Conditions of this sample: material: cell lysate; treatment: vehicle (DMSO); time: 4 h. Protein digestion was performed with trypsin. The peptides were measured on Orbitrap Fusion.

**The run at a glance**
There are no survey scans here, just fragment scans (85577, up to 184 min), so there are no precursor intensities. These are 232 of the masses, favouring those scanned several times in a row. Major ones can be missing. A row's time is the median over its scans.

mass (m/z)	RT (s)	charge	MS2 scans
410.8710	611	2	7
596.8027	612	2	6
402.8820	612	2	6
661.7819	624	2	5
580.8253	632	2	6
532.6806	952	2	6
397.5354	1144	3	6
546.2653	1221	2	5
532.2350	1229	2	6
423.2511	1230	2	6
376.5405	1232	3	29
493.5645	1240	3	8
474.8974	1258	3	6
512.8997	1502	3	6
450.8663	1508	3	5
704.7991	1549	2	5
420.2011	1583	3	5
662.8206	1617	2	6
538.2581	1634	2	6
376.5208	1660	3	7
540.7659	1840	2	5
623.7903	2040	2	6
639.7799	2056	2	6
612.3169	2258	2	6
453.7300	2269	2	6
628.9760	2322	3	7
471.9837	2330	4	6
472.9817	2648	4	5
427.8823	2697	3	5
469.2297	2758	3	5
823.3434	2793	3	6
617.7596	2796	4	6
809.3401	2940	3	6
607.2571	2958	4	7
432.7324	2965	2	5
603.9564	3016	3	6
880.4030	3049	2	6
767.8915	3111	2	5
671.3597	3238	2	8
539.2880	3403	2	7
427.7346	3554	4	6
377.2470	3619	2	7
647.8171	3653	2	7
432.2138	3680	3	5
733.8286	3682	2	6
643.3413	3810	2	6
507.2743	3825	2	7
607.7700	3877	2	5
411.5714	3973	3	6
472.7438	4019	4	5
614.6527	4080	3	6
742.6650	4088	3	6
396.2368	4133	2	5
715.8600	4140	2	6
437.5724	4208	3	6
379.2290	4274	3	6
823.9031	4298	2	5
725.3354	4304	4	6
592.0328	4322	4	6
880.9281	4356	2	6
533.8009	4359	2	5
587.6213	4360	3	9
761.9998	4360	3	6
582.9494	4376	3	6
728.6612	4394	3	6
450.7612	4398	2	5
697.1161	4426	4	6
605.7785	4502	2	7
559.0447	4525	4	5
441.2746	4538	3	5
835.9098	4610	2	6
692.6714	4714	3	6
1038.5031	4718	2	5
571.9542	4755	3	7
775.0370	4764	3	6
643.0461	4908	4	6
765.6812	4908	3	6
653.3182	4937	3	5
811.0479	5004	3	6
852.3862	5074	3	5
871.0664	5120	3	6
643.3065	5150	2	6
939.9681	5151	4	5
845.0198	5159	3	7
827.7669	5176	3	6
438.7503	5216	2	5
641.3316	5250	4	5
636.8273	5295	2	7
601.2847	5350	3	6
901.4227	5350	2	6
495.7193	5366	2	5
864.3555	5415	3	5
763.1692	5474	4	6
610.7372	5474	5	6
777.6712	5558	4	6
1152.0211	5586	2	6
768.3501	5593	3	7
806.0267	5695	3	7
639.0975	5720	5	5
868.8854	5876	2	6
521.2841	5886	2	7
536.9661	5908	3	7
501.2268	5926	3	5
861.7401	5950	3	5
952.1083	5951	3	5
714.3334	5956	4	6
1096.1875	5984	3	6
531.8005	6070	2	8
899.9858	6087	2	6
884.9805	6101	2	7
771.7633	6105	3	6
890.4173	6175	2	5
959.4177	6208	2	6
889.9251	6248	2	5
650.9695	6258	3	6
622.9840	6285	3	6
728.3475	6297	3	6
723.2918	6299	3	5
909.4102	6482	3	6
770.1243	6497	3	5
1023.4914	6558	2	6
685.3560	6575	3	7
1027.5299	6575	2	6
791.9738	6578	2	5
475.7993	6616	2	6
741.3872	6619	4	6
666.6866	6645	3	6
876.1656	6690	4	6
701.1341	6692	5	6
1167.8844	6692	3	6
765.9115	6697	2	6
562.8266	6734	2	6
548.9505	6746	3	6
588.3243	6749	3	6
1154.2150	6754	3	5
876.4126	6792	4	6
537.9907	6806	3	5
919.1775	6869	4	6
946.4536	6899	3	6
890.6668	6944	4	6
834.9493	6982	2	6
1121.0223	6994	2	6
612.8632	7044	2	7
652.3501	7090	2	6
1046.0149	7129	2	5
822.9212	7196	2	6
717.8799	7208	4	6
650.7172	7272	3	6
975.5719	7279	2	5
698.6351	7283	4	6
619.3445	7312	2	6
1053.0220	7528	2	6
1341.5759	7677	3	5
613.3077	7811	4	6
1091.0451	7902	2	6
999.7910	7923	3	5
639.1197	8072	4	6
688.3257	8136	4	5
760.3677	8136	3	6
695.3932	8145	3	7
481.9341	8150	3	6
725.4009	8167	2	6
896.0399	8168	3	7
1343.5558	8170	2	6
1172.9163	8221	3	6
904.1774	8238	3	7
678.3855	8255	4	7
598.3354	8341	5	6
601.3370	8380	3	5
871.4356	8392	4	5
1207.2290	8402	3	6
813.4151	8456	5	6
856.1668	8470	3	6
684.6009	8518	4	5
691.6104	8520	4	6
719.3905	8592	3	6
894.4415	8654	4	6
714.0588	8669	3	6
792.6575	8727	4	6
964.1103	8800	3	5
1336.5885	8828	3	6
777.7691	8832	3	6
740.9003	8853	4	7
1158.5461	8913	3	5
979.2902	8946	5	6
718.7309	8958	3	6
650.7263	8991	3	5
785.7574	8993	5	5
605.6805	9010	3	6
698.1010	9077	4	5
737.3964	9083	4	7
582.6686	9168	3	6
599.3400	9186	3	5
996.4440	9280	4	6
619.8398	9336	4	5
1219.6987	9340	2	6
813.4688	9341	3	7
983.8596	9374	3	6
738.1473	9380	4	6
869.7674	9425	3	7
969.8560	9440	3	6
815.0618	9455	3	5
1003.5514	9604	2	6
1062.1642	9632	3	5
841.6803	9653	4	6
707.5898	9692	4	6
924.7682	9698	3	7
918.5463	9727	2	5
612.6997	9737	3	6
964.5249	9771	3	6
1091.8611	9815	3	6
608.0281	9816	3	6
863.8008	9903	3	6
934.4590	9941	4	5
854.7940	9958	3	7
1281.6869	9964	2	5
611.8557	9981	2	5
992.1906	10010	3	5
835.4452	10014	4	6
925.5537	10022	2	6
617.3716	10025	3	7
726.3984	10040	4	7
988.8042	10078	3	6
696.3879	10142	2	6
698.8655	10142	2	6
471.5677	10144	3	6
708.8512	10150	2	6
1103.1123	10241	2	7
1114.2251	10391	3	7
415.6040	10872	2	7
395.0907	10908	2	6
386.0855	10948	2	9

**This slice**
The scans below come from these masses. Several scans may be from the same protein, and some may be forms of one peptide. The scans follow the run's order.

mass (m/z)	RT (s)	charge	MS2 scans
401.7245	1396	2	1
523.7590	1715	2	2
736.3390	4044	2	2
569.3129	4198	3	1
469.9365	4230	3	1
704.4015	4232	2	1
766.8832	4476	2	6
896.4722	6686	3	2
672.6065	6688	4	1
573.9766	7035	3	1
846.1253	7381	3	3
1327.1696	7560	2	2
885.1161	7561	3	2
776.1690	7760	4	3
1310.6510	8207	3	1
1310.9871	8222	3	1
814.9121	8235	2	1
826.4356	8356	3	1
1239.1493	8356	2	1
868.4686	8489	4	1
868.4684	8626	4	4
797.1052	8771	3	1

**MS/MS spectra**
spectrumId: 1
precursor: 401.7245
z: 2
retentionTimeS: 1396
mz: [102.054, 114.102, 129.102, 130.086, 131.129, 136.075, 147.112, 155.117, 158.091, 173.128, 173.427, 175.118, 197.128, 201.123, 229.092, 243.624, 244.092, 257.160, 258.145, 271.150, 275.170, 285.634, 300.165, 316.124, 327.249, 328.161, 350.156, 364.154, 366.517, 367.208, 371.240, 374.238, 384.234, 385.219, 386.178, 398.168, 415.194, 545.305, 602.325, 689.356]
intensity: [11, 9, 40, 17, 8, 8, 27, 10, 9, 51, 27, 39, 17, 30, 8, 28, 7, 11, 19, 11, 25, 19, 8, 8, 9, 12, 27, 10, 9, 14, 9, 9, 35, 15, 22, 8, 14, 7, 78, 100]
Shortlist:
  LSGGNVQK - very high, 99%
Protein: ABC transporter ATP-binding protein (WMQ36_02385, A0ABV1D230, Enterocloster hominis)
Peak annotations:
  689.356 y7
  602.325 y6
  173.128 a2
  129.102 y1-H2O
  201.123 b2
  147.112 y1
  275.170 y2
  258.145 b3
  130.086 y1-NH3
  328.161 internal GGNV
  257.160 y2-H2O
  374.238 y3
  229.092 internal GGN
  316.124 internal SGGN
  545.305 y5

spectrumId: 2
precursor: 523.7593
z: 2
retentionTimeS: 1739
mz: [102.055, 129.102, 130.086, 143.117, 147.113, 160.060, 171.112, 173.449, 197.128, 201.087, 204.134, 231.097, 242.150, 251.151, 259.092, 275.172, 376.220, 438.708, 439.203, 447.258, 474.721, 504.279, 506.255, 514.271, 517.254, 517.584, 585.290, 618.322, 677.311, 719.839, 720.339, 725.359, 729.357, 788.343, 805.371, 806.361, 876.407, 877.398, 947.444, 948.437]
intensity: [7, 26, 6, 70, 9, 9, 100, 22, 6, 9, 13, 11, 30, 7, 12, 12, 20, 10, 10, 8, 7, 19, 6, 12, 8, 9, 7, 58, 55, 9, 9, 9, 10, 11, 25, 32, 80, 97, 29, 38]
Shortlist: not identified

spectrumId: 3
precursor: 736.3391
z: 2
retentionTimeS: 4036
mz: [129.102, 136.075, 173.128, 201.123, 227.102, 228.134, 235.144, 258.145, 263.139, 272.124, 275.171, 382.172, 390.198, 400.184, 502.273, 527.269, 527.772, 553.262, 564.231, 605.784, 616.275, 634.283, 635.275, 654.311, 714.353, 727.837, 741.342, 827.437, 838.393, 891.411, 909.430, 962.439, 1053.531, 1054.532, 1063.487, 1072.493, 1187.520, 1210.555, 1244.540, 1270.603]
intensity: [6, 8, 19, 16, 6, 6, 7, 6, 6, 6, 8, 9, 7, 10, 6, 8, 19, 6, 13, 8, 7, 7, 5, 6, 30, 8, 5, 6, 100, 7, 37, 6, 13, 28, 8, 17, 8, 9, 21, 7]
Shortlist:
  AGVGDYAPSTYDQK - very high, 99%
Protein: Putative glucose-1-phosphate adenylyltransferase (CLOSTASPAR_00764, C0CUS2, [Clostridium] asparagiforme)
Peak annotations:
  838.393 y7
  909.430 y8
  1244.540 y11
  1072.493 y9
  564.231 internal PSTYD
  400.184 b5
  382.172 b5-H2O
  275.171 y2
  1187.520 y10
  136.075 imm. Y
  634.283 b7
  616.275 b7-H2O
  891.411 y8-H2O
  390.198 y3
  228.134 b3
  553.262 y4
  258.145 y2-NH3
  654.311 y5
  272.124 internal VGD
  129.102 y1-H2O
  741.342 y6
Another precursor seems to contribute: TVTDPELPDGAAQR [z=2] - b2 201.123, y5 502.273, y7 714.353, y8 827.437, y10 1053.531

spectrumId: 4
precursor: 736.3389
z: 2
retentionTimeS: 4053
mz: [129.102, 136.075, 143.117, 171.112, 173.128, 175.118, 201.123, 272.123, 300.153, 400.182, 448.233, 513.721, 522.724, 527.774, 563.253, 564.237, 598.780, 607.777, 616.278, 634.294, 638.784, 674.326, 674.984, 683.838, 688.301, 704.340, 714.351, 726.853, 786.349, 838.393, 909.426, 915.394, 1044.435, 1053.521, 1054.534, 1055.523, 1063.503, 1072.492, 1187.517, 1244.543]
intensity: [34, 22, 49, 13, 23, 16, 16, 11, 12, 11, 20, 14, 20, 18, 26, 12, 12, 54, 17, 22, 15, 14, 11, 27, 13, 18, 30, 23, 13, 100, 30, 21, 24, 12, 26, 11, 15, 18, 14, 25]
The same precursor as scan 3 and at about the same time. The peaks in common include that scan's b5, y7, y8, y9, y10 and y11.
Shortlist:
  AGVGDYAPSTYDQK - high, 90%
Protein: Putative glucose-1-phosphate adenylyltransferase (CLOSTASPAR_00764, C0CUS2, [Clostridium] asparagiforme)
Peak annotations:
  838.393 y7
  129.102 y1-H2O
  909.426 y8
  563.253 b6
  1244.543 y11
  136.075 imm. Y
  1072.492 y9
  616.278 b7-H2O
  1187.517 y10
  400.182 b5
  272.123 internal VGD

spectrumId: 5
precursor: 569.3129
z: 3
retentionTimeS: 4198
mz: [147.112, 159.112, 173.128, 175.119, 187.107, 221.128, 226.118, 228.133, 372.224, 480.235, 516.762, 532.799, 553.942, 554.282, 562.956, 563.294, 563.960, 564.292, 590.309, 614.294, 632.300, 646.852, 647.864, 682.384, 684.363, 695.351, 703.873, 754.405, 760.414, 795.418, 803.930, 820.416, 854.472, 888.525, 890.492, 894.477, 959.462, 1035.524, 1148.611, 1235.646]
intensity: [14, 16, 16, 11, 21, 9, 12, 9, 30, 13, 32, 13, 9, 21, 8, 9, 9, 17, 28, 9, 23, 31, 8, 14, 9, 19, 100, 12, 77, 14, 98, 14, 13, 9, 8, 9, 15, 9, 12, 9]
Shortlist:
  VSLNIDRPEPVNPQK - very high, 99%
Protein: ABC transporter ATP-binding protein (WMQ36_02385, A0ABV1D230, Enterocloster hominis)
Peak annotations:
  703.873 y12^2+
  803.930 y14^2+
  760.414 y13^2+
  646.852 y11^2+
  372.224 y3
  590.309 y10^2+
  187.107 b2
  159.112 a2
  682.384 y6
  795.418 y14-NH3^2+
  147.112 y1
  532.799 y9^2+
  226.118 internal PQ
  228.133 internal LN

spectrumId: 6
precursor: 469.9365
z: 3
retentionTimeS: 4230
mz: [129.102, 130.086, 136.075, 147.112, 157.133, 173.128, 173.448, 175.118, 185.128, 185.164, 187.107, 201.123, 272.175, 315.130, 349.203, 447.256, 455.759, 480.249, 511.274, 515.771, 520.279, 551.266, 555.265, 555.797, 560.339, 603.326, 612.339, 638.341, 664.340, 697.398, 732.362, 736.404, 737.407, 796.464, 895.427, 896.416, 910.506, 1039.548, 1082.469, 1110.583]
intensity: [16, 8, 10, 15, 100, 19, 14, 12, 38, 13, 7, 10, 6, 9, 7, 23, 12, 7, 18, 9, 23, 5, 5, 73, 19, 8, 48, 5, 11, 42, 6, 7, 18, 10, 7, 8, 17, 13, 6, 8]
Shortlist:
  AIIAENVHIGSGVK - very high, 99%
Protein: Putative glucose-1-phosphate adenylyltransferase (CLOSTASPAR_00764, C0CUS2, [Clostridium] asparagiforme)
Peak annotations:
  157.133 a2
  555.797 y11^2+
  612.339 b6
  697.398 y7
  185.128 b2
  520.279 y10^2+
  447.256 y5
  560.339 y6
  511.274 y10-H2O^2+
  910.506 y9
  129.102 y1-H2O
  147.112 y1
  1039.548 y10
  455.759 y9^2+
  796.464 y8
  315.130 internal AEN
  130.086 y1-NH3
  1110.583 y11
  349.203 y7^2+
  187.107 y4-NH3^2+

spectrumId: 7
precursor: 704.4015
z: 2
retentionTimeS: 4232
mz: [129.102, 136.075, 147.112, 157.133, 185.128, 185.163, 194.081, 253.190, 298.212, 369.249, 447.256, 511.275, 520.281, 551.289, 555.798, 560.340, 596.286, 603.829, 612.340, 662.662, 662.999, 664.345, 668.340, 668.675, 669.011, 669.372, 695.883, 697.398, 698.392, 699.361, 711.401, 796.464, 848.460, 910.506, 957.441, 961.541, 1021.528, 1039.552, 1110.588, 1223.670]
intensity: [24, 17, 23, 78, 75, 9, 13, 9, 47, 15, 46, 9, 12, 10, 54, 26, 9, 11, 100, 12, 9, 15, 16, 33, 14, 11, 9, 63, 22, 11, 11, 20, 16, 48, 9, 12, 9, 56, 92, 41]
The same neutral mass as scan 6, in a different charge state and at about the same time. Shared peaks include that scan's y6, y7, y8, y9, y10, y10^2+, y11 and y11^2+.
Shortlist:
  AIIAENVHIGSGVK - very high, 99%
Protein: Putative glucose-1-phosphate adenylyltransferase (CLOSTASPAR_00764, C0CUS2, [Clostridium] asparagiforme)
Peak annotations:
  612.340 b6
  1110.588 y11
  157.133 a2
  185.128 b2
  697.398 y7
  1039.552 y10
  555.798 y11^2+
  910.506 y9
  298.212 b3
  447.256 y5
  1223.670 y12
  560.340 y6
  129.102 y1-H2O
  147.112 y1
  796.464 y8
  848.460 b8
  369.249 b4
  520.281 y10^2+
  961.541 b9
  711.401 b7
  603.829 y12-NH3^2+
  511.275 y10-H2O^2+
  695.883 prec-NH3^2+

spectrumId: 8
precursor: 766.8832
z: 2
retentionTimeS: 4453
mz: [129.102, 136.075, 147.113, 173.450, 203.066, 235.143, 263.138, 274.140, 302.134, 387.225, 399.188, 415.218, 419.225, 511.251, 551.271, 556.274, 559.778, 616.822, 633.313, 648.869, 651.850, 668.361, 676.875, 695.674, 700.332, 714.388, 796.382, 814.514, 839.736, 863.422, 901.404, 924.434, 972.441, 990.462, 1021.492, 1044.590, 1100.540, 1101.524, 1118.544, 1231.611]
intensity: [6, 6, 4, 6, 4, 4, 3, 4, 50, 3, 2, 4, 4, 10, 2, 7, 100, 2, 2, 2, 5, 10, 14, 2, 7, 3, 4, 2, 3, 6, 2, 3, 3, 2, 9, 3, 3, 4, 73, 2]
Shortlist:
  SDVIPPQYVDSNAK - very high, 99%
Protein: Putative glucose-1-phosphate adenylyltransferase (CLOSTASPAR_00764, C0CUS2, [Clostridium] asparagiforme)
Peak annotations:
  559.778 y10^2+
  1118.544 y10
  302.134 b3
  511.251 y9^2+
  1021.492 y9
  700.332 internal PPQYVD
  136.075 imm. Y
  129.102 y1-H2O
  415.218 b4
  419.225 y4
  147.113 y1
  203.066 b2
  274.140 a3
  1101.524 y10-NH3
  796.382 y7
  235.143 internal YV-CO
  1100.540 y10-H2O
  387.225 a4
  924.434 y8
  263.138 internal YV
  633.313 y6

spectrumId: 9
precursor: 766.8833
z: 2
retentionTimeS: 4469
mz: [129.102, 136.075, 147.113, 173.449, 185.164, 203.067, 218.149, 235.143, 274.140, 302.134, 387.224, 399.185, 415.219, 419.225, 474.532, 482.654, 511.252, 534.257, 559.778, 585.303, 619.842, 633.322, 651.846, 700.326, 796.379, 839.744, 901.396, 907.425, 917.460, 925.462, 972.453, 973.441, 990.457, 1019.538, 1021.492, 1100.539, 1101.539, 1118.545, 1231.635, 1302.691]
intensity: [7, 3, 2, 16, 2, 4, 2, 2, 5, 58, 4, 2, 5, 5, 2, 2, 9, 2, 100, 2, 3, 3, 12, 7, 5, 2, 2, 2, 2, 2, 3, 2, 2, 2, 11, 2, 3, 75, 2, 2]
The same precursor as scan 8 and at about the same time. Shared peaks include scan 8's y1, y4, y6, y7, y9, y9^2+, y10 and y10^2+.
Shortlist:
  SDVIPPQYVDSNAK - very high, 99%
Protein: Putative glucose-1-phosphate adenylyltransferase (CLOSTASPAR_00764, C0CUS2, [Clostridium] asparagiforme)
Peak annotations:
  559.778 y10^2+
  1118.545 y10
  302.134 b3
  1021.492 y9
  511.252 y9^2+
  129.102 y1-H2O
  700.326 internal PPQYVD
  796.379 y7
  415.219 b4
  274.140 a3
  419.225 y4
  203.067 b2
  387.224 a4
  136.075 imm. Y
  633.322 y6
  147.113 y1
  907.425 y8-NH3
  534.257 y5
  1231.635 y11
  1100.539 y10-H2O
  218.149 y2
  585.303 internal PPQYV

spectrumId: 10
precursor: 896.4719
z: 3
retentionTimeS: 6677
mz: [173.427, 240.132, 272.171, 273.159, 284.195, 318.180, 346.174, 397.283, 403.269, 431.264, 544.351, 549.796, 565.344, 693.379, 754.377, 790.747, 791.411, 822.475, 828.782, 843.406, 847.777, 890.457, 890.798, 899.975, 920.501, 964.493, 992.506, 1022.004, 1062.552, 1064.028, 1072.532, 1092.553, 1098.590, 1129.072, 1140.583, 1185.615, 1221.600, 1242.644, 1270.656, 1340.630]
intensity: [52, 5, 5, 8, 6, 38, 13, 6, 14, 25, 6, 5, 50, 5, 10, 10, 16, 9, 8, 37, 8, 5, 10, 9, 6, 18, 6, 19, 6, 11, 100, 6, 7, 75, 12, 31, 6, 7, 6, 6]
Shortlist:
  FGILITDESNRITEFEEKPPVPR - very high, 99%
Protein: Putative glucose-1-phosphate adenylyltransferase (CLOSTASPAR_00764, C0CUS2, [Clostridium] asparagiforme)
Peak annotations:
  1072.532 y18^2+
  1129.072 y19^2+
  565.344 y5
  318.180 b3
  1185.615 y20^2+
  431.264 b4
  1022.004 y17^2+
  964.493 y16^2+
  403.269 a4
  1064.028 y18-NH3^2+
  890.798 prec-NH3^3+
  790.747 y20^3+
  899.975 y15^2+
  822.475 y7
  1098.590 y9
  544.351 b5
  284.195 internal GIL
  1270.656 y22^2+
  397.283 internal GILI
  890.457 prec-H2O^3+
  272.171 y2
  549.796 y9^2+

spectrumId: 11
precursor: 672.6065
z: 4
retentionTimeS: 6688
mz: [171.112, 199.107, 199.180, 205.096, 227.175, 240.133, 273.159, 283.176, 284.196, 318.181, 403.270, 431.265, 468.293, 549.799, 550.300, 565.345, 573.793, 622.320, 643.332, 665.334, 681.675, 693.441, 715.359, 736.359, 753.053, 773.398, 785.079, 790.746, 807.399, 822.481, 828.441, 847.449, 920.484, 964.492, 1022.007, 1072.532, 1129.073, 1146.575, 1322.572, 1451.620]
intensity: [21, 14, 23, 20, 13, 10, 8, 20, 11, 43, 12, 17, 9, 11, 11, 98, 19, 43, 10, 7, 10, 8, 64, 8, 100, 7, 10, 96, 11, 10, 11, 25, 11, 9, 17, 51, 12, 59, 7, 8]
Same neutral mass as scan 10, in a different charge state and at about the same time. Shared peaks include that scan's y5, y7, y9^2+, y16^2+, y17^2+, y18^2+, y19^2+ and y20^3+.
Shortlist:
  FGILITDESNRITEFEEKPPVPR - very high, 99%
Protein: Putative glucose-1-phosphate adenylyltransferase (CLOSTASPAR_00764, C0CUS2, [Clostridium] asparagiforme)
Peak annotations:
  753.053 y19^3+
  565.345 y5
  790.746 y20^3+
  715.359 y18^3+
  1072.532 y18^2+
  318.181 b3
  847.449 y22^3+
  199.180 internal IL-CO
  171.112 internal GI
  283.176 y5^2+
  205.096 b2
  431.265 b4
  1022.007 y17^2+
  227.175 internal IL
  403.270 a4
  1129.073 y19^2+
  828.441 y21^3+
  284.196 internal GIL
  549.799 y9^2+
  643.332 y16^3+
  822.481 y7
  681.675 y17^3+
  468.293 y4
  964.492 y16^2+
  693.441 y6
Another precursor seems to contribute: TPPELAADIFDR [z=2] - b2 199.107, y4 550.300, y6 736.359, y7 807.399, y8 920.484, y10 1146.575

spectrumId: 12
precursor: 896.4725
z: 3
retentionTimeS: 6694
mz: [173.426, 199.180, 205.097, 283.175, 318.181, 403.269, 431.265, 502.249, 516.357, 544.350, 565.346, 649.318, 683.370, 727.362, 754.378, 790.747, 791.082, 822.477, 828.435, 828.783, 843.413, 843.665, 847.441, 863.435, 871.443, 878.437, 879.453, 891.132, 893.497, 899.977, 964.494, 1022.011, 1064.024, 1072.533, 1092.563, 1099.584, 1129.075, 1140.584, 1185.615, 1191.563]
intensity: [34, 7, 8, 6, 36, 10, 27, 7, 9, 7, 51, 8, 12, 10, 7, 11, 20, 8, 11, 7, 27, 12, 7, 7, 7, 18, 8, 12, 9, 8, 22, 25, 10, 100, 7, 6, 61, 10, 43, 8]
Same neutral mass as scan 11, at another charge and at about the same time. Recurring here: that scan's y5, y5^2+, y7, y16^2+, y17^2+, y18^2+, y19^2+ and y20^3+.
Shortlist:
  FGILITDESNRITEFEEKPPVPR - high, 90%
Protein: Putative glucose-1-phosphate adenylyltransferase (CLOSTASPAR_00764, C0CUS2, [Clostridium] asparagiforme)
Peak annotations:
  1072.533 y18^2+
  1129.075 y19^2+
  565.346 y5
  1185.615 y20^2+
  318.181 b3
  431.265 b4
  1022.011 y17^2+
  964.494 y16^2+
  791.082 y20^3+ M+1
  790.747 y20^3+
  1064.024 y18-NH3^2+
  403.269 a4
  516.357 a5
  899.977 y15^2+
  205.097 b2
  822.477 y7
  871.443 b8-H2O
  544.350 b5
  283.175 y5^2+

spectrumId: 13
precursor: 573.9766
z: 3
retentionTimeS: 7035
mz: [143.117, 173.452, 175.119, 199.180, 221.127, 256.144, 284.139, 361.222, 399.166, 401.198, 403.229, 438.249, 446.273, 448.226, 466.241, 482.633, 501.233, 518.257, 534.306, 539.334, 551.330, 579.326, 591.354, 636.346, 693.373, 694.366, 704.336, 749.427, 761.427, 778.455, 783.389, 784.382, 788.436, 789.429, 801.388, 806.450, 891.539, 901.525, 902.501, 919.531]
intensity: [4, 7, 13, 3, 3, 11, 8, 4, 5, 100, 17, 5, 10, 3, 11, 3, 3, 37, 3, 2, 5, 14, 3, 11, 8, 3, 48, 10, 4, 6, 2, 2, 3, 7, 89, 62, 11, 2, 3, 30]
Shortlist:
  LNTHIGIGIPWDLDR - very high, 99%
Protein: Putative glucose-1-phosphate adenylyltransferase (CLOSTASPAR_00764, C0CUS2, [Clostridium] asparagiforme)
Peak annotations:
  401.198 y6^2+
  801.388 y6
  806.450 b8
  704.336 y5
  518.257 y4
  919.531 b9
  403.229 y3
  579.326 b5
  175.119 y1
  891.539 a9
  256.144 internal PW-CO
  466.241 b4
  636.346 b6
  749.427 b7
  284.139 internal PW
  789.429 b8-NH3
  778.455 a8
  399.166 internal PWD
  551.330 a5
  448.226 b4-H2O
  501.233 y4-NH3
  788.436 b8-H2O
  902.501 b9-NH3
  901.525 b9-H2O

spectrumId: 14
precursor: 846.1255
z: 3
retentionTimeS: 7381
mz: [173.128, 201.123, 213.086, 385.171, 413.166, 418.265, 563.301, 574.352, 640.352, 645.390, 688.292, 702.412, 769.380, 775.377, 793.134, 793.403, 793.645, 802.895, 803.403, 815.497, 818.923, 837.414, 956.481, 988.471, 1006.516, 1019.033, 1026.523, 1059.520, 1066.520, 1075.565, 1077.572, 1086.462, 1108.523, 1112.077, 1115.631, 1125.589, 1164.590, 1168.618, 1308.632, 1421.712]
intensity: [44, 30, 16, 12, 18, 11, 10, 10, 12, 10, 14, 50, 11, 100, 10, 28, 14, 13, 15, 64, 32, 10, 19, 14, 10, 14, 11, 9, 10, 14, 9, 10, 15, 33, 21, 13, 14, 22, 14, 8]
Shortlist:
  SIIGEGTEIHGDVINSVIGAGVTIGK - high, 90%
Protein: Putative glucose-1-phosphate adenylyltransferase (CLOSTASPAR_00764, C0CUS2, [Clostridium] asparagiforme)
Peak annotations:
  815.497 y9
  702.412 y8
  173.128 a2
  1112.077 y23^2+
  201.123 b2
  1168.618 y24^2+
  1115.631 y12
  803.403 b16-H2O^2+ M+1
  1308.632 b13
  1019.033 y21^2+
  802.895 b16-H2O^2+
  418.265 y4
  769.380 b8-H2O
  574.352 y6
  645.390 y7
  1421.712 b14

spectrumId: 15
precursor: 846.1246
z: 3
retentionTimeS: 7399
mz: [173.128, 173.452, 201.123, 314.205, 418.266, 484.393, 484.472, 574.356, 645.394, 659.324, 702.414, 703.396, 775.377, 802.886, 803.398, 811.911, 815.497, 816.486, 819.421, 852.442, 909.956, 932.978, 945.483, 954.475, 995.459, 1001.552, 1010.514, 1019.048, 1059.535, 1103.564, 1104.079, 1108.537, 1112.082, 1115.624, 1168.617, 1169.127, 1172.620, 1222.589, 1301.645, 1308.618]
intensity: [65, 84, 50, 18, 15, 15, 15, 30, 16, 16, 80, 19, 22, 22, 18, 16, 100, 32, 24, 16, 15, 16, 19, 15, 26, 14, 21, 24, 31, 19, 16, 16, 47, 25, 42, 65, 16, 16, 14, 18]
The same precursor as scan 14 and at about the same time. Shared peaks include that scan's y6, y7, y8, y9, y12, y21^2+, y23^2+ and y24^2+.
Shortlist:
  SIIGEGTEIHGDVINSVIGAGVTIGK - high, 90%
Protein: Putative glucose-1-phosphate adenylyltransferase (CLOSTASPAR_00764, C0CUS2, [Clostridium] asparagiforme)
Peak annotations:
  815.497 y9
  702.414 y8
  1169.127 y24^2+ M+1
  173.128 a2
  201.123 b2
  1112.082 y23^2+
  1168.617 y24^2+
  574.356 y6
  1115.624 y12
  1019.048 y21^2+
  802.886 b16-H2O^2+
  1010.514 b21^2+
  1103.564 y23-NH3^2+
  1308.618 b13
  314.205 b3
  803.398 b16-NH3^2+
  645.394 y7
  852.442 b17-H2O^2+
  811.911 b16^2+
  418.266 y4

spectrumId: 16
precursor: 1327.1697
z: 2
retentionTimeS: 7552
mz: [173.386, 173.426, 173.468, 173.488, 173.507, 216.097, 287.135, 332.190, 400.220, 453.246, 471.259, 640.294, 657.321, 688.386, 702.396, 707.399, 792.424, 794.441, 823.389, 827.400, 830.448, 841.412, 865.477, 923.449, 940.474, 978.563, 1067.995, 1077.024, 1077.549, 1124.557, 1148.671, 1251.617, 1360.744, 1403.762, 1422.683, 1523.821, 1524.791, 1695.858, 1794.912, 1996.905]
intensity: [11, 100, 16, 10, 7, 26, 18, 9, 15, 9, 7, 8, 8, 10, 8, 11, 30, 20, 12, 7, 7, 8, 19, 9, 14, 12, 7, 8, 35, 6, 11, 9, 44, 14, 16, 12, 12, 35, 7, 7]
Shortlist:
  NTAIAGETTVGDYPDGLLASGNYIIK - very high, 99%
Protein: Putative glucose-1-phosphate adenylyltransferase (CLOSTASPAR_00764, C0CUS2, [Clostridium] asparagiforme)
Peak annotations:
  1360.744 y13
  1695.858 y16
  216.097 b2
  794.441 y7
  865.477 y8
  287.135 b3
  400.220 b4
  940.474 b10-H2O
  1523.821 y14
  978.563 y9
  707.399 y6
  1148.671 y11
  453.246 b5-H2O
  841.412 b9-H2O
  640.294 b7-NH3
  657.321 b7
  471.259 b5
  1794.912 y17

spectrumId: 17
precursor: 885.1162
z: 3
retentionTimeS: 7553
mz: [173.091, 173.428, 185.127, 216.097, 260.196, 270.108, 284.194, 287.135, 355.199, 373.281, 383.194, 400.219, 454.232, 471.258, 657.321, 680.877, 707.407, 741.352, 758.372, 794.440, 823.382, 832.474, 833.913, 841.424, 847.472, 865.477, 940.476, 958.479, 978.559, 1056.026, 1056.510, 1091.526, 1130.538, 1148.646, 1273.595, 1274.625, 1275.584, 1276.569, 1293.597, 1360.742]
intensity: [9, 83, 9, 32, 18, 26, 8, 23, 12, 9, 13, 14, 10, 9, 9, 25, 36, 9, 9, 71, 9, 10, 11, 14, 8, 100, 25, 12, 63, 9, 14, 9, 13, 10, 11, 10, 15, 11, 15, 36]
The same neutral mass as scan 16, at another charge and at about the same time. The peaks in common include that scan's b4, b5, b7, y6, y7, y8, y9 and y13.
Shortlist:
  NTAIAGETTVGDYPDGLLASGNYIIK - very high, 99%
Protein: Putative glucose-1-phosphate adenylyltransferase (CLOSTASPAR_00764, C0CUS2, [Clostridium] asparagiforme)
Peak annotations:
  865.477 y8
  794.440 y7
  978.559 y9
  707.407 y6
  1360.742 y13
  216.097 b2
  270.108 b3-NH3
  680.877 y13^2+
  940.476 b10-H2O
  287.135 b3
  260.196 y2
  1293.597 b13
  1275.584 b13-H2O
  400.219 b4
  1130.538 b12
  383.194 b4-NH3
  958.479 b10
  1276.569 b13-NH3
  454.232 b5-NH3
  471.258 b5
  173.091 internal TA
  758.372 b8
  373.281 y3
  185.127 internal AI
  657.321 b7
  284.194 internal GLL
  847.472 y8-H2O

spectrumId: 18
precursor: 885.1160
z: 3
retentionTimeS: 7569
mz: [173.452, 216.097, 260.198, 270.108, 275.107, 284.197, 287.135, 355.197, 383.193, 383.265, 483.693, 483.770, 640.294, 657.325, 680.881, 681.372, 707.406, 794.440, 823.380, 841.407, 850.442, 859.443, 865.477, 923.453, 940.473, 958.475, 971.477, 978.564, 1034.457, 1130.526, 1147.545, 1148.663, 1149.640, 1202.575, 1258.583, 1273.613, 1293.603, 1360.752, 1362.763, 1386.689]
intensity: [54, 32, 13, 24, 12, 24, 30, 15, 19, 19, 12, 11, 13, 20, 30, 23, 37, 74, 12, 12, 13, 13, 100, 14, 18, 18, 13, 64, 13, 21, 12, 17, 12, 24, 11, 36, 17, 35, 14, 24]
The same precursor as scan 17 and at about the same time. Recurring here: that scan's b13, y2, y6, y7, y8, y9, y13 and y13^2+.
Shortlist:
  NTAIAGETTVGDYPDGLLASGNYIIK - high, 90%
Protein: Putative glucose-1-phosphate adenylyltransferase (CLOSTASPAR_00764, C0CUS2, [Clostridium] asparagiforme)
Peak annotations:
  865.477 y8
  794.440 y7
  978.564 y9
  707.406 y6
  1360.752 y13
  216.097 b2
  287.135 b3
  680.881 y13^2+
  270.108 b3-NH3
  284.197 internal GLL
  1130.526 b12
  657.325 b7
  383.193 b4-NH3
  940.473 b10-H2O
  958.475 b10
  1293.603 b13
  1148.663 y11
  260.198 y2
  640.294 b7-NH3
  841.407 b9-H2O

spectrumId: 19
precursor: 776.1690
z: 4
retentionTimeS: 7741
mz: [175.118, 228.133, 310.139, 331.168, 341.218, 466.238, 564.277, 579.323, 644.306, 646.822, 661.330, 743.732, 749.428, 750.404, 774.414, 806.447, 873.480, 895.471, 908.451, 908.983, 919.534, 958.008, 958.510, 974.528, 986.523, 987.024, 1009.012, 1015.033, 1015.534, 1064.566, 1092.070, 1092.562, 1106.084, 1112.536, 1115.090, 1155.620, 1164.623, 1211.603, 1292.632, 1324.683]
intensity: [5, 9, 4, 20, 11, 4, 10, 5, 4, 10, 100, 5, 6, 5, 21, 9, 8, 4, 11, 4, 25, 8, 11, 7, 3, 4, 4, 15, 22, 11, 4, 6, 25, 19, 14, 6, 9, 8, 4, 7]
Against scan 13, the neutral mass is about 1381.74 Da heavier. Shared peaks include scan 13's b4, b5, b7, b8, b9 and y1. Shifted by that mass, divided by the ion's charge: that scan's y6^2+ to 1092.070 (y19^2+ here).
Shortlist:
  LNTHIGIGIPWDLDRNVGGVTVLPPYER - very high, 99%
Protein: Putative glucose-1-phosphate adenylyltransferase (CLOSTASPAR_00764, C0CUS2, [Clostridium] asparagiforme)
Peak annotations:
  661.330 y5
  919.534 b9
  1106.084 b21-H2O^2+
  1015.534 b19^2+ M+1
  774.414 y6
  331.168 y5^2+
  1015.033 b19^2+
  1115.090 b21^2+
  958.510 b17^2+ M+1
  341.218 internal IGIG
  1064.566 b20^2+
  564.277 y4
  228.133 b2
  806.447 b8
  1164.623 b22^2+
  873.480 y7
  958.008 b17^2+
  974.528 y8
  1155.620 b22-H2O^2+
  1092.562 y19^2+ M+1
  749.428 b7
  579.323 b5
  743.732 b21^3+
  175.118 y1
  987.024 b18^2+ M+1
  644.306 y5-NH3
  1092.070 y19^2+
  466.238 b4
  986.523 b18^2+

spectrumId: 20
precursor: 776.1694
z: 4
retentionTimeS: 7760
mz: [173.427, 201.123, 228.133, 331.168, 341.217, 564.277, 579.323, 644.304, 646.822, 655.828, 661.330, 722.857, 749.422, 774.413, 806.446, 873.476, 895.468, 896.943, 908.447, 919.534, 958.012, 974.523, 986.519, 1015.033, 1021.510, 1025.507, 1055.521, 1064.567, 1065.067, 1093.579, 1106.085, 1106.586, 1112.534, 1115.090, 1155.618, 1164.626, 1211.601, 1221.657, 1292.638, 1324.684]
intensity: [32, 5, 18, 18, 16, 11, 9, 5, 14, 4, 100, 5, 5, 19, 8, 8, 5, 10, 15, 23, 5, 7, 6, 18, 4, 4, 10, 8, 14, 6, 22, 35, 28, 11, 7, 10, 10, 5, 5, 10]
The same precursor as scan 19 and at about the same time. Recurring here: scan 19's b21^2+, b22^2+, y4, y5, y5^2+, y6, y7 and y8.
Shortlist:
  LNTHIGIGIPWDLDRNVGGVTVLPPYER - high, 90%
Protein: Putative glucose-1-phosphate adenylyltransferase (CLOSTASPAR_00764, C0CUS2, [Clostridium] asparagiforme)
Peak annotations:
  661.330 y5
  1106.586 b21-NH3^2+
  919.534 b9
  1106.085 b21-H2O^2+
  774.413 y6
  228.133 b2
  331.168 y5^2+
  1015.033 b19^2+
  341.217 internal IGIG
  1065.067 b20^2+ M+1
  1115.090 b21^2+
  564.277 y4
  1164.626 b22^2+
  579.323 b5
  806.446 b8
  1064.567 b20^2+
  873.476 y7
  1155.618 b22-H2O^2+
  974.523 y8
  986.519 b18^2+
  749.422 b7
  958.012 b17^2+
  644.304 y5-NH3
  201.123 internal VT

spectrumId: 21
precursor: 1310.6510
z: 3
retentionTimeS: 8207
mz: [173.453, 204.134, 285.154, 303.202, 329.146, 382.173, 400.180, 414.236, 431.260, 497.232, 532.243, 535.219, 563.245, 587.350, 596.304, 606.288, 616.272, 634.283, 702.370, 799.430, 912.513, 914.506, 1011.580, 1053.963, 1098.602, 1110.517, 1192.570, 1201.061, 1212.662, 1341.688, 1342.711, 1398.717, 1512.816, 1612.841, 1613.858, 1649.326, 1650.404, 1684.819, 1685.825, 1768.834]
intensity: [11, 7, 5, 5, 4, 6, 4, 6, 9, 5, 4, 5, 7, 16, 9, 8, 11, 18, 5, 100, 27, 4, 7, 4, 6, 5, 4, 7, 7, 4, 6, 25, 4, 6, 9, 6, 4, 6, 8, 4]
Shortlist:
  AGVGDYAPSTYDQKVYQFDLVTIGENSVIPDGVQVGK - high, 90%
Protein: Putative glucose-1-phosphate adenylyltransferase (CLOSTASPAR_00764, C0CUS2, [Clostridium] asparagiforme)
Peak annotations:
  799.430 y8
  912.513 y9
  1398.717 y14
  634.283 b7
  587.350 y6
  616.272 b7-H2O
  431.260 y4
  596.304 internal PDGVQV
  1613.858 y16 M+1
  606.288 a7
  1201.061 b22-H2O^2+
  1212.662 y12
  1011.580 y10
  563.245 b6
  204.134 y2
  414.236 y4-NH3
  1612.841 y16
  1098.602 y11
  382.173 b5-H2O
  303.202 y3
  702.370 y7
  497.232 internal PDGVQ
  285.154 b4
  1341.688 y13
  400.180 b5
  329.146 internal GVGD

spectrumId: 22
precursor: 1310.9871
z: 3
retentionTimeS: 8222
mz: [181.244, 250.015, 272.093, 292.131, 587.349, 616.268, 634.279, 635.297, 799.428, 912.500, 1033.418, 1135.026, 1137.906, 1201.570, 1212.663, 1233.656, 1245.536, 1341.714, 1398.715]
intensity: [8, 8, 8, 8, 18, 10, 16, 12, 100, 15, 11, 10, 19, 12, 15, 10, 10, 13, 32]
Shortlist:
  AGVGDYAPSTYDQKVYQFDLVTIGENSVIPDGVQVGK isolated at M+1 - low, 60%
  something unlisted - low, 40%
Protein: Putative glucose-1-phosphate adenylyltransferase (CLOSTASPAR_00764, C0CUS2, [Clostridium] asparagiforme), if the peptide is right
Peak annotations:
  799.428 y8
  1398.715 y14
  587.349 y6
  634.279 b7
  1212.663 y12
  912.500 y9
  1341.714 y13
  1201.570 b22-NH3^2+
  616.268 b7-H2O

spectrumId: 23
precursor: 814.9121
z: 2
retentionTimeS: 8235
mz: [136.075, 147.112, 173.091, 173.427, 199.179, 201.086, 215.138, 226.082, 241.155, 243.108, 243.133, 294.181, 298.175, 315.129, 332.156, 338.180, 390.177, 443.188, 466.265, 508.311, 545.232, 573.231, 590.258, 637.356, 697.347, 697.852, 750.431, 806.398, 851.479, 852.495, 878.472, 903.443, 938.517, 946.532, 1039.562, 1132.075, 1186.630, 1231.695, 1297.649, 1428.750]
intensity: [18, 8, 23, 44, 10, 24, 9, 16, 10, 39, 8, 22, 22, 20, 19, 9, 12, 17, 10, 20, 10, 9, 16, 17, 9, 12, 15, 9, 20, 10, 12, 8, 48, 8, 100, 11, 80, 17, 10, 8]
Shortlist:
  AENQFTSTIETLFK - very high, 99%
Protein: Sporulation protein (GPL26_20285, A0A3E2VHT0, Enterocloster citroniae)
Peak annotations:
  1039.562 y9
  1186.630 y10
  938.517 y8
  243.108 internal NQ
  201.086 b2
  173.091 a2
  294.181 y2
  851.479 y7
  508.311 y4
  315.129 b3
  637.356 y5
  443.188 b4
  590.258 b5
  750.431 y6
  390.177 internal NQF
  1297.649 y11-NH3
  573.231 b5-NH3
  806.398 prec-NH3^2+
  215.138 internal TI
  147.112 y1
  243.133 internal IE
  1428.750 y12

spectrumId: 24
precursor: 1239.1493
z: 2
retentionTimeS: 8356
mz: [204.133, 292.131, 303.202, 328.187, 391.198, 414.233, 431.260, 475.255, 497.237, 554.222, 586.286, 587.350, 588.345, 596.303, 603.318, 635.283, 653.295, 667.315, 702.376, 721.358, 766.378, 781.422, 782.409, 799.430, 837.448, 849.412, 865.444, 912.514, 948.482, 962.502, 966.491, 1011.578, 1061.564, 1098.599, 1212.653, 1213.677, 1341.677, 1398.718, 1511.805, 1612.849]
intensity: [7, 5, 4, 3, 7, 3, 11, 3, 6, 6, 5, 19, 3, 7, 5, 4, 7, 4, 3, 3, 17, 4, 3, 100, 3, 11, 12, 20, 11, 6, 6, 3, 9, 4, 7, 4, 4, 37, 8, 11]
Against scan 21, the neutral mass is about 1452.65 Da lighter. Shared peaks include scan 21's y6, y7, y8, y9, y10, y12, y14 and y16.
Shortlist:
  VYQFDLVTIGENSVIPDGVQVGK - very high, 99%
Protein: Putative glucose-1-phosphate adenylyltransferase (CLOSTASPAR_00764, C0CUS2, [Clostridium] asparagiforme)
Peak annotations:
  799.430 y8
  1398.718 y14
  912.514 y9
  587.350 y6
  766.378 b6
  865.444 b7
  1612.849 y16
  431.260 y4
  948.482 b8-H2O
  1061.564 b9-H2O
  1511.805 y15
  653.295 b5
  596.303 internal PDGVQV
  204.133 y2
  1212.653 y12
  391.198 b3
  554.222 internal YQFD
  497.237 internal PDGVQ
  966.491 b8
  292.131 internal YQ
  303.202 y3
  781.422 y8-H2O
  635.283 b5-H2O
  328.187 internal DLV
  837.448 a7
  475.255 internal FDLV
  782.409 y8-NH3
  414.233 y4-NH3
  702.376 y7
  1011.578 y10

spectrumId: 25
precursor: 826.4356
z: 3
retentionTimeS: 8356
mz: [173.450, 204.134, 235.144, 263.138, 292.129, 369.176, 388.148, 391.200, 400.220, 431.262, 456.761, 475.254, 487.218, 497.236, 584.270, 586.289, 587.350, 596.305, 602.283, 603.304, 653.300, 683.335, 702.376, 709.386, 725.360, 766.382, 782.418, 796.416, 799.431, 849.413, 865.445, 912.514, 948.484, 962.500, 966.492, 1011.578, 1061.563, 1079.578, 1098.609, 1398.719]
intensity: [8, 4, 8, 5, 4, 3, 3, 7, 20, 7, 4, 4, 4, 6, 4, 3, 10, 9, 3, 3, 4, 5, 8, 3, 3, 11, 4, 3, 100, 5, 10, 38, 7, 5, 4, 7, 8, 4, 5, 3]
The same neutral mass as scan 24, at another charge and at about the same time. The peaks in common include scan 24's y2, y4, y6, y7, y8, y9, y10 and y14.
Shortlist:
  VYQFDLVTIGENSVIPDGVQVGK - very high, 99%
Protein: Putative glucose-1-phosphate adenylyltransferase (CLOSTASPAR_00764, C0CUS2, [Clostridium] asparagiforme)
Peak annotations:
  799.431 y8
  912.514 y9
  400.220 y8^2+
  766.382 b6
  865.445 b7
  587.350 y6
  596.305 internal PDGVQV
  702.376 y7
  1061.563 b9-H2O
  235.144 a2
  1011.578 y10
  948.484 b8-H2O
  391.200 b3
  431.262 y4
  497.236 internal PDGVQ
  263.138 b2
  1098.609 y11
  204.134 y2
  456.761 y9^2+
  475.254 internal FDLV
  1079.578 b9
  966.492 b8
  653.300 b5
  292.129 internal YQ
  1398.719 y14
  369.176 internal PDGV
  388.148 internal GENS

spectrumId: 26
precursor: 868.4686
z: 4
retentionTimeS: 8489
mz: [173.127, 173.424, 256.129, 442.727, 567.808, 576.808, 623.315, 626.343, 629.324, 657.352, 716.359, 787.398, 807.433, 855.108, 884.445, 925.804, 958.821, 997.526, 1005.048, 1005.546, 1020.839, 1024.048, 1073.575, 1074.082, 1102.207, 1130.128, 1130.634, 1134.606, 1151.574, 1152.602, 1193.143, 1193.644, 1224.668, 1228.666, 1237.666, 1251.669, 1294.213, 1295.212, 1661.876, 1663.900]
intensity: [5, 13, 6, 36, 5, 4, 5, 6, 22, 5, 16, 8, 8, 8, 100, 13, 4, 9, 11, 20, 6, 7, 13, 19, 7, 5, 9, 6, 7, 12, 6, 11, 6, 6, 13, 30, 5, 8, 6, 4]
Shortlist: no confident match

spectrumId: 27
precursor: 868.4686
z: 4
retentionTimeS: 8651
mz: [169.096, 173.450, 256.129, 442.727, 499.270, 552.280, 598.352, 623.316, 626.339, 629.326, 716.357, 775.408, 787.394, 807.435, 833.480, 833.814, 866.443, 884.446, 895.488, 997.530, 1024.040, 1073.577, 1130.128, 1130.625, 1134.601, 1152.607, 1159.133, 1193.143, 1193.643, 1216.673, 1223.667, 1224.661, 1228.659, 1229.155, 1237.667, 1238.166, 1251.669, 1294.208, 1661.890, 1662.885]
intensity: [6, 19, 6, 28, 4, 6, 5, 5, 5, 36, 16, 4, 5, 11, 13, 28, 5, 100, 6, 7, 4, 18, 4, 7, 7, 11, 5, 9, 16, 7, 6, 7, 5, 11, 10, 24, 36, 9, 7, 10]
Shortlist:
  APSAELFAHTLHPYTKALLSAIPSTDILHPMK - very low, 30%
  something unlisted - moderate, 70%
Protein: ATP-binding cassette domain-containing protein (GPL26_20535, A0AA41FI66, Enterocloster citroniae), if the peptide is right
Peak annotations:
  1251.669 y11
  716.357 b7
  1223.667 y22^2+
  256.129 b3
  895.488 y24^3+
  169.096 b2
  626.339 y11^2+
  787.394 b8

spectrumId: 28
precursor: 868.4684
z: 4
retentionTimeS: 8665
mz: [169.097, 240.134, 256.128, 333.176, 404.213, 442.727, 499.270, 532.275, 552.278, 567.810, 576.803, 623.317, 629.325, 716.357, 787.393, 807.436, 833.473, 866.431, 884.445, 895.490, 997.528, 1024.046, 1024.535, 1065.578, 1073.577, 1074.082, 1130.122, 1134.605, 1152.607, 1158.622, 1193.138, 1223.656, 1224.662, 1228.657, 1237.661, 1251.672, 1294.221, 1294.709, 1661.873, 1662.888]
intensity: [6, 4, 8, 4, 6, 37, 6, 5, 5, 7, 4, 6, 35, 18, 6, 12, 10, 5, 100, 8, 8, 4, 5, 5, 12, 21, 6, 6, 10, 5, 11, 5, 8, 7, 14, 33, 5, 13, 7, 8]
Shortlist:
  APSAELFAHTLHPYTKALLSAIPSTDILHPMK - low, 45%
  something unlisted - low, 55%
Protein: ATP-binding cassette domain-containing protein (GPL26_20535, A0AA41FI66, Enterocloster citroniae), if the peptide is right
Peak annotations:
  629.325 b12-H2O^2+
  1251.672 y11
  716.357 b7
  1662.888 b31^2+
  256.128 b3
  895.490 y24^3+
  787.393 b8
  169.097 b2
  1158.622 b22-NH3^2+

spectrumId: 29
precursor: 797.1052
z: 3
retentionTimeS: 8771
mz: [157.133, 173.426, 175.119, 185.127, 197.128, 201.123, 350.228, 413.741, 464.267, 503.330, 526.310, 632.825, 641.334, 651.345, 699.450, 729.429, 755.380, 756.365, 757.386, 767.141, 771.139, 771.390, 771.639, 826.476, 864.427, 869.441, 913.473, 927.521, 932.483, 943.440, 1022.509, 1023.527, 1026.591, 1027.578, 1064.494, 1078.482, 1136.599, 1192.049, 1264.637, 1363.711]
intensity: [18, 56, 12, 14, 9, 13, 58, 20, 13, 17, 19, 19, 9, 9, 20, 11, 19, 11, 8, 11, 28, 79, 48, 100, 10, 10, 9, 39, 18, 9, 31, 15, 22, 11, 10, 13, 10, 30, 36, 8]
Shortlist:
  SLAEHIIEELEVVTPGVTTPVR - high, 90%
Protein: ABC transporter ATP-binding protein (WMQ36_02385, A0ABV1D230, Enterocloster hominis)
Peak annotations:
  826.476 y8
  927.521 y9
  1264.637 b11
  1022.509 b9
  1026.591 y10
  413.741 y8^2+
  632.825 b11^2+
  464.267 y9^2+
  201.123 b2
  175.119 y1
  729.429 y7
  651.345 b6
  1363.711 b12

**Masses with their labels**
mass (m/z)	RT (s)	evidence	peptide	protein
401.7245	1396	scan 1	LSGGNVQK	ABC transporter ATP-binding protein (A0ABV1D230)
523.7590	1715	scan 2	unlabelled	-
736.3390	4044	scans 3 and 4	AGVGDYAPSTYDQK	Putative glucose-1-phosphate adenylyltransferase (C0CUS2)
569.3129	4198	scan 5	VSLNIDRPEPVNPQK	ABC transporter ATP-binding protein (A0ABV1D230)
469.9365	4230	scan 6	AIIAENVHIGSGVK	Putative glucose-1-phosphate adenylyltransferase (C0CUS2)
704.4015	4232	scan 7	AIIAENVHIGSGVK	Putative glucose-1-phosphate adenylyltransferase (C0CUS2)
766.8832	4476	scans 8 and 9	SDVIPPQYVDSNAK	Putative glucose-1-phosphate adenylyltransferase (C0CUS2)
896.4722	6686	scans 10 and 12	FGILITDESNRITEFEEKPPVPR	Putative glucose-1-phosphate adenylyltransferase (C0CUS2)
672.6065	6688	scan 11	FGILITDESNRITEFEEKPPVPR	Putative glucose-1-phosphate adenylyltransferase (C0CUS2)
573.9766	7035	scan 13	LNTHIGIGIPWDLDR	Putative glucose-1-phosphate adenylyltransferase (C0CUS2)
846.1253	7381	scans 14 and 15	SIIGEGTEIHGDVINSVIGAGVTIGK	Putative glucose-1-phosphate adenylyltransferase (C0CUS2)
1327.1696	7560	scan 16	NTAIAGETTVGDYPDGLLASGNYIIK	Putative glucose-1-phosphate adenylyltransferase (C0CUS2)
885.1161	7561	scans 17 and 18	NTAIAGETTVGDYPDGLLASGNYIIK	Putative glucose-1-phosphate adenylyltransferase (C0CUS2)
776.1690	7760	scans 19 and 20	LNTHIGIGIPWDLDRNVGGVTVLPPYER	Putative glucose-1-phosphate adenylyltransferase (C0CUS2)
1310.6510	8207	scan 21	AGVGDYAPSTYDQKVYQFDLVTIGENSVIPDGVQVGK	Putative glucose-1-phosphate adenylyltransferase (C0CUS2)
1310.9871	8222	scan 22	AGVGDYAPSTYDQKVYQFDLVTIGENSVIPDGVQVGK isolated at M+1 (uncertain)	Putative glucose-1-phosphate adenylyltransferase (C0CUS2), if the peptide is right
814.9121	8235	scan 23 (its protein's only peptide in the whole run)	AENQFTSTIETLFK	Sporulation protein (A0A3E2VHT0) (rests on one peptide)
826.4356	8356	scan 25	VYQFDLVTIGENSVIPDGVQVGK	Putative glucose-1-phosphate adenylyltransferase (C0CUS2)
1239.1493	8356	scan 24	VYQFDLVTIGENSVIPDGVQVGK	Putative glucose-1-phosphate adenylyltransferase (C0CUS2)
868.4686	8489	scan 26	unlabelled	-
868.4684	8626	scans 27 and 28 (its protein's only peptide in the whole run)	APSAELFAHTLHPYTKALLSAIPSTDILHPMK (only a guess)	ATP-binding cassette domain-containing protein (A0AA41FI66), if the peptide is right (rests on one peptide)
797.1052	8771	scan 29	SLAEHIIEELEVVTPGVTTPVR	ABC transporter ATP-binding protein (A0ABV1D230)

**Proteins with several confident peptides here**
- Scans 1, 5 and 29: 3 peptides of ABC transporter ATP-binding protein (WMQ36_02385, A0ABV1D230, Enterocloster hominis). These scans cover residues 241-255, 383-404 and 406-413 of its 510 residues.
- Scans 3, 4, 6, 7, 8, 9, 10, 11, 12, 13, 14, 15, 16, 17, 18, 19, 20, 21, 24 and 25: 10 peptides of Putative glucose-1-phosphate adenylyltransferase (CLOSTASPAR_00764, C0CUS2, [Clostridium] asparagiforme). These scans cover residues 34-61, 132-154, 245-258, 262-287 and 311-387 of its 392 residues. Scan 22 may belong here too.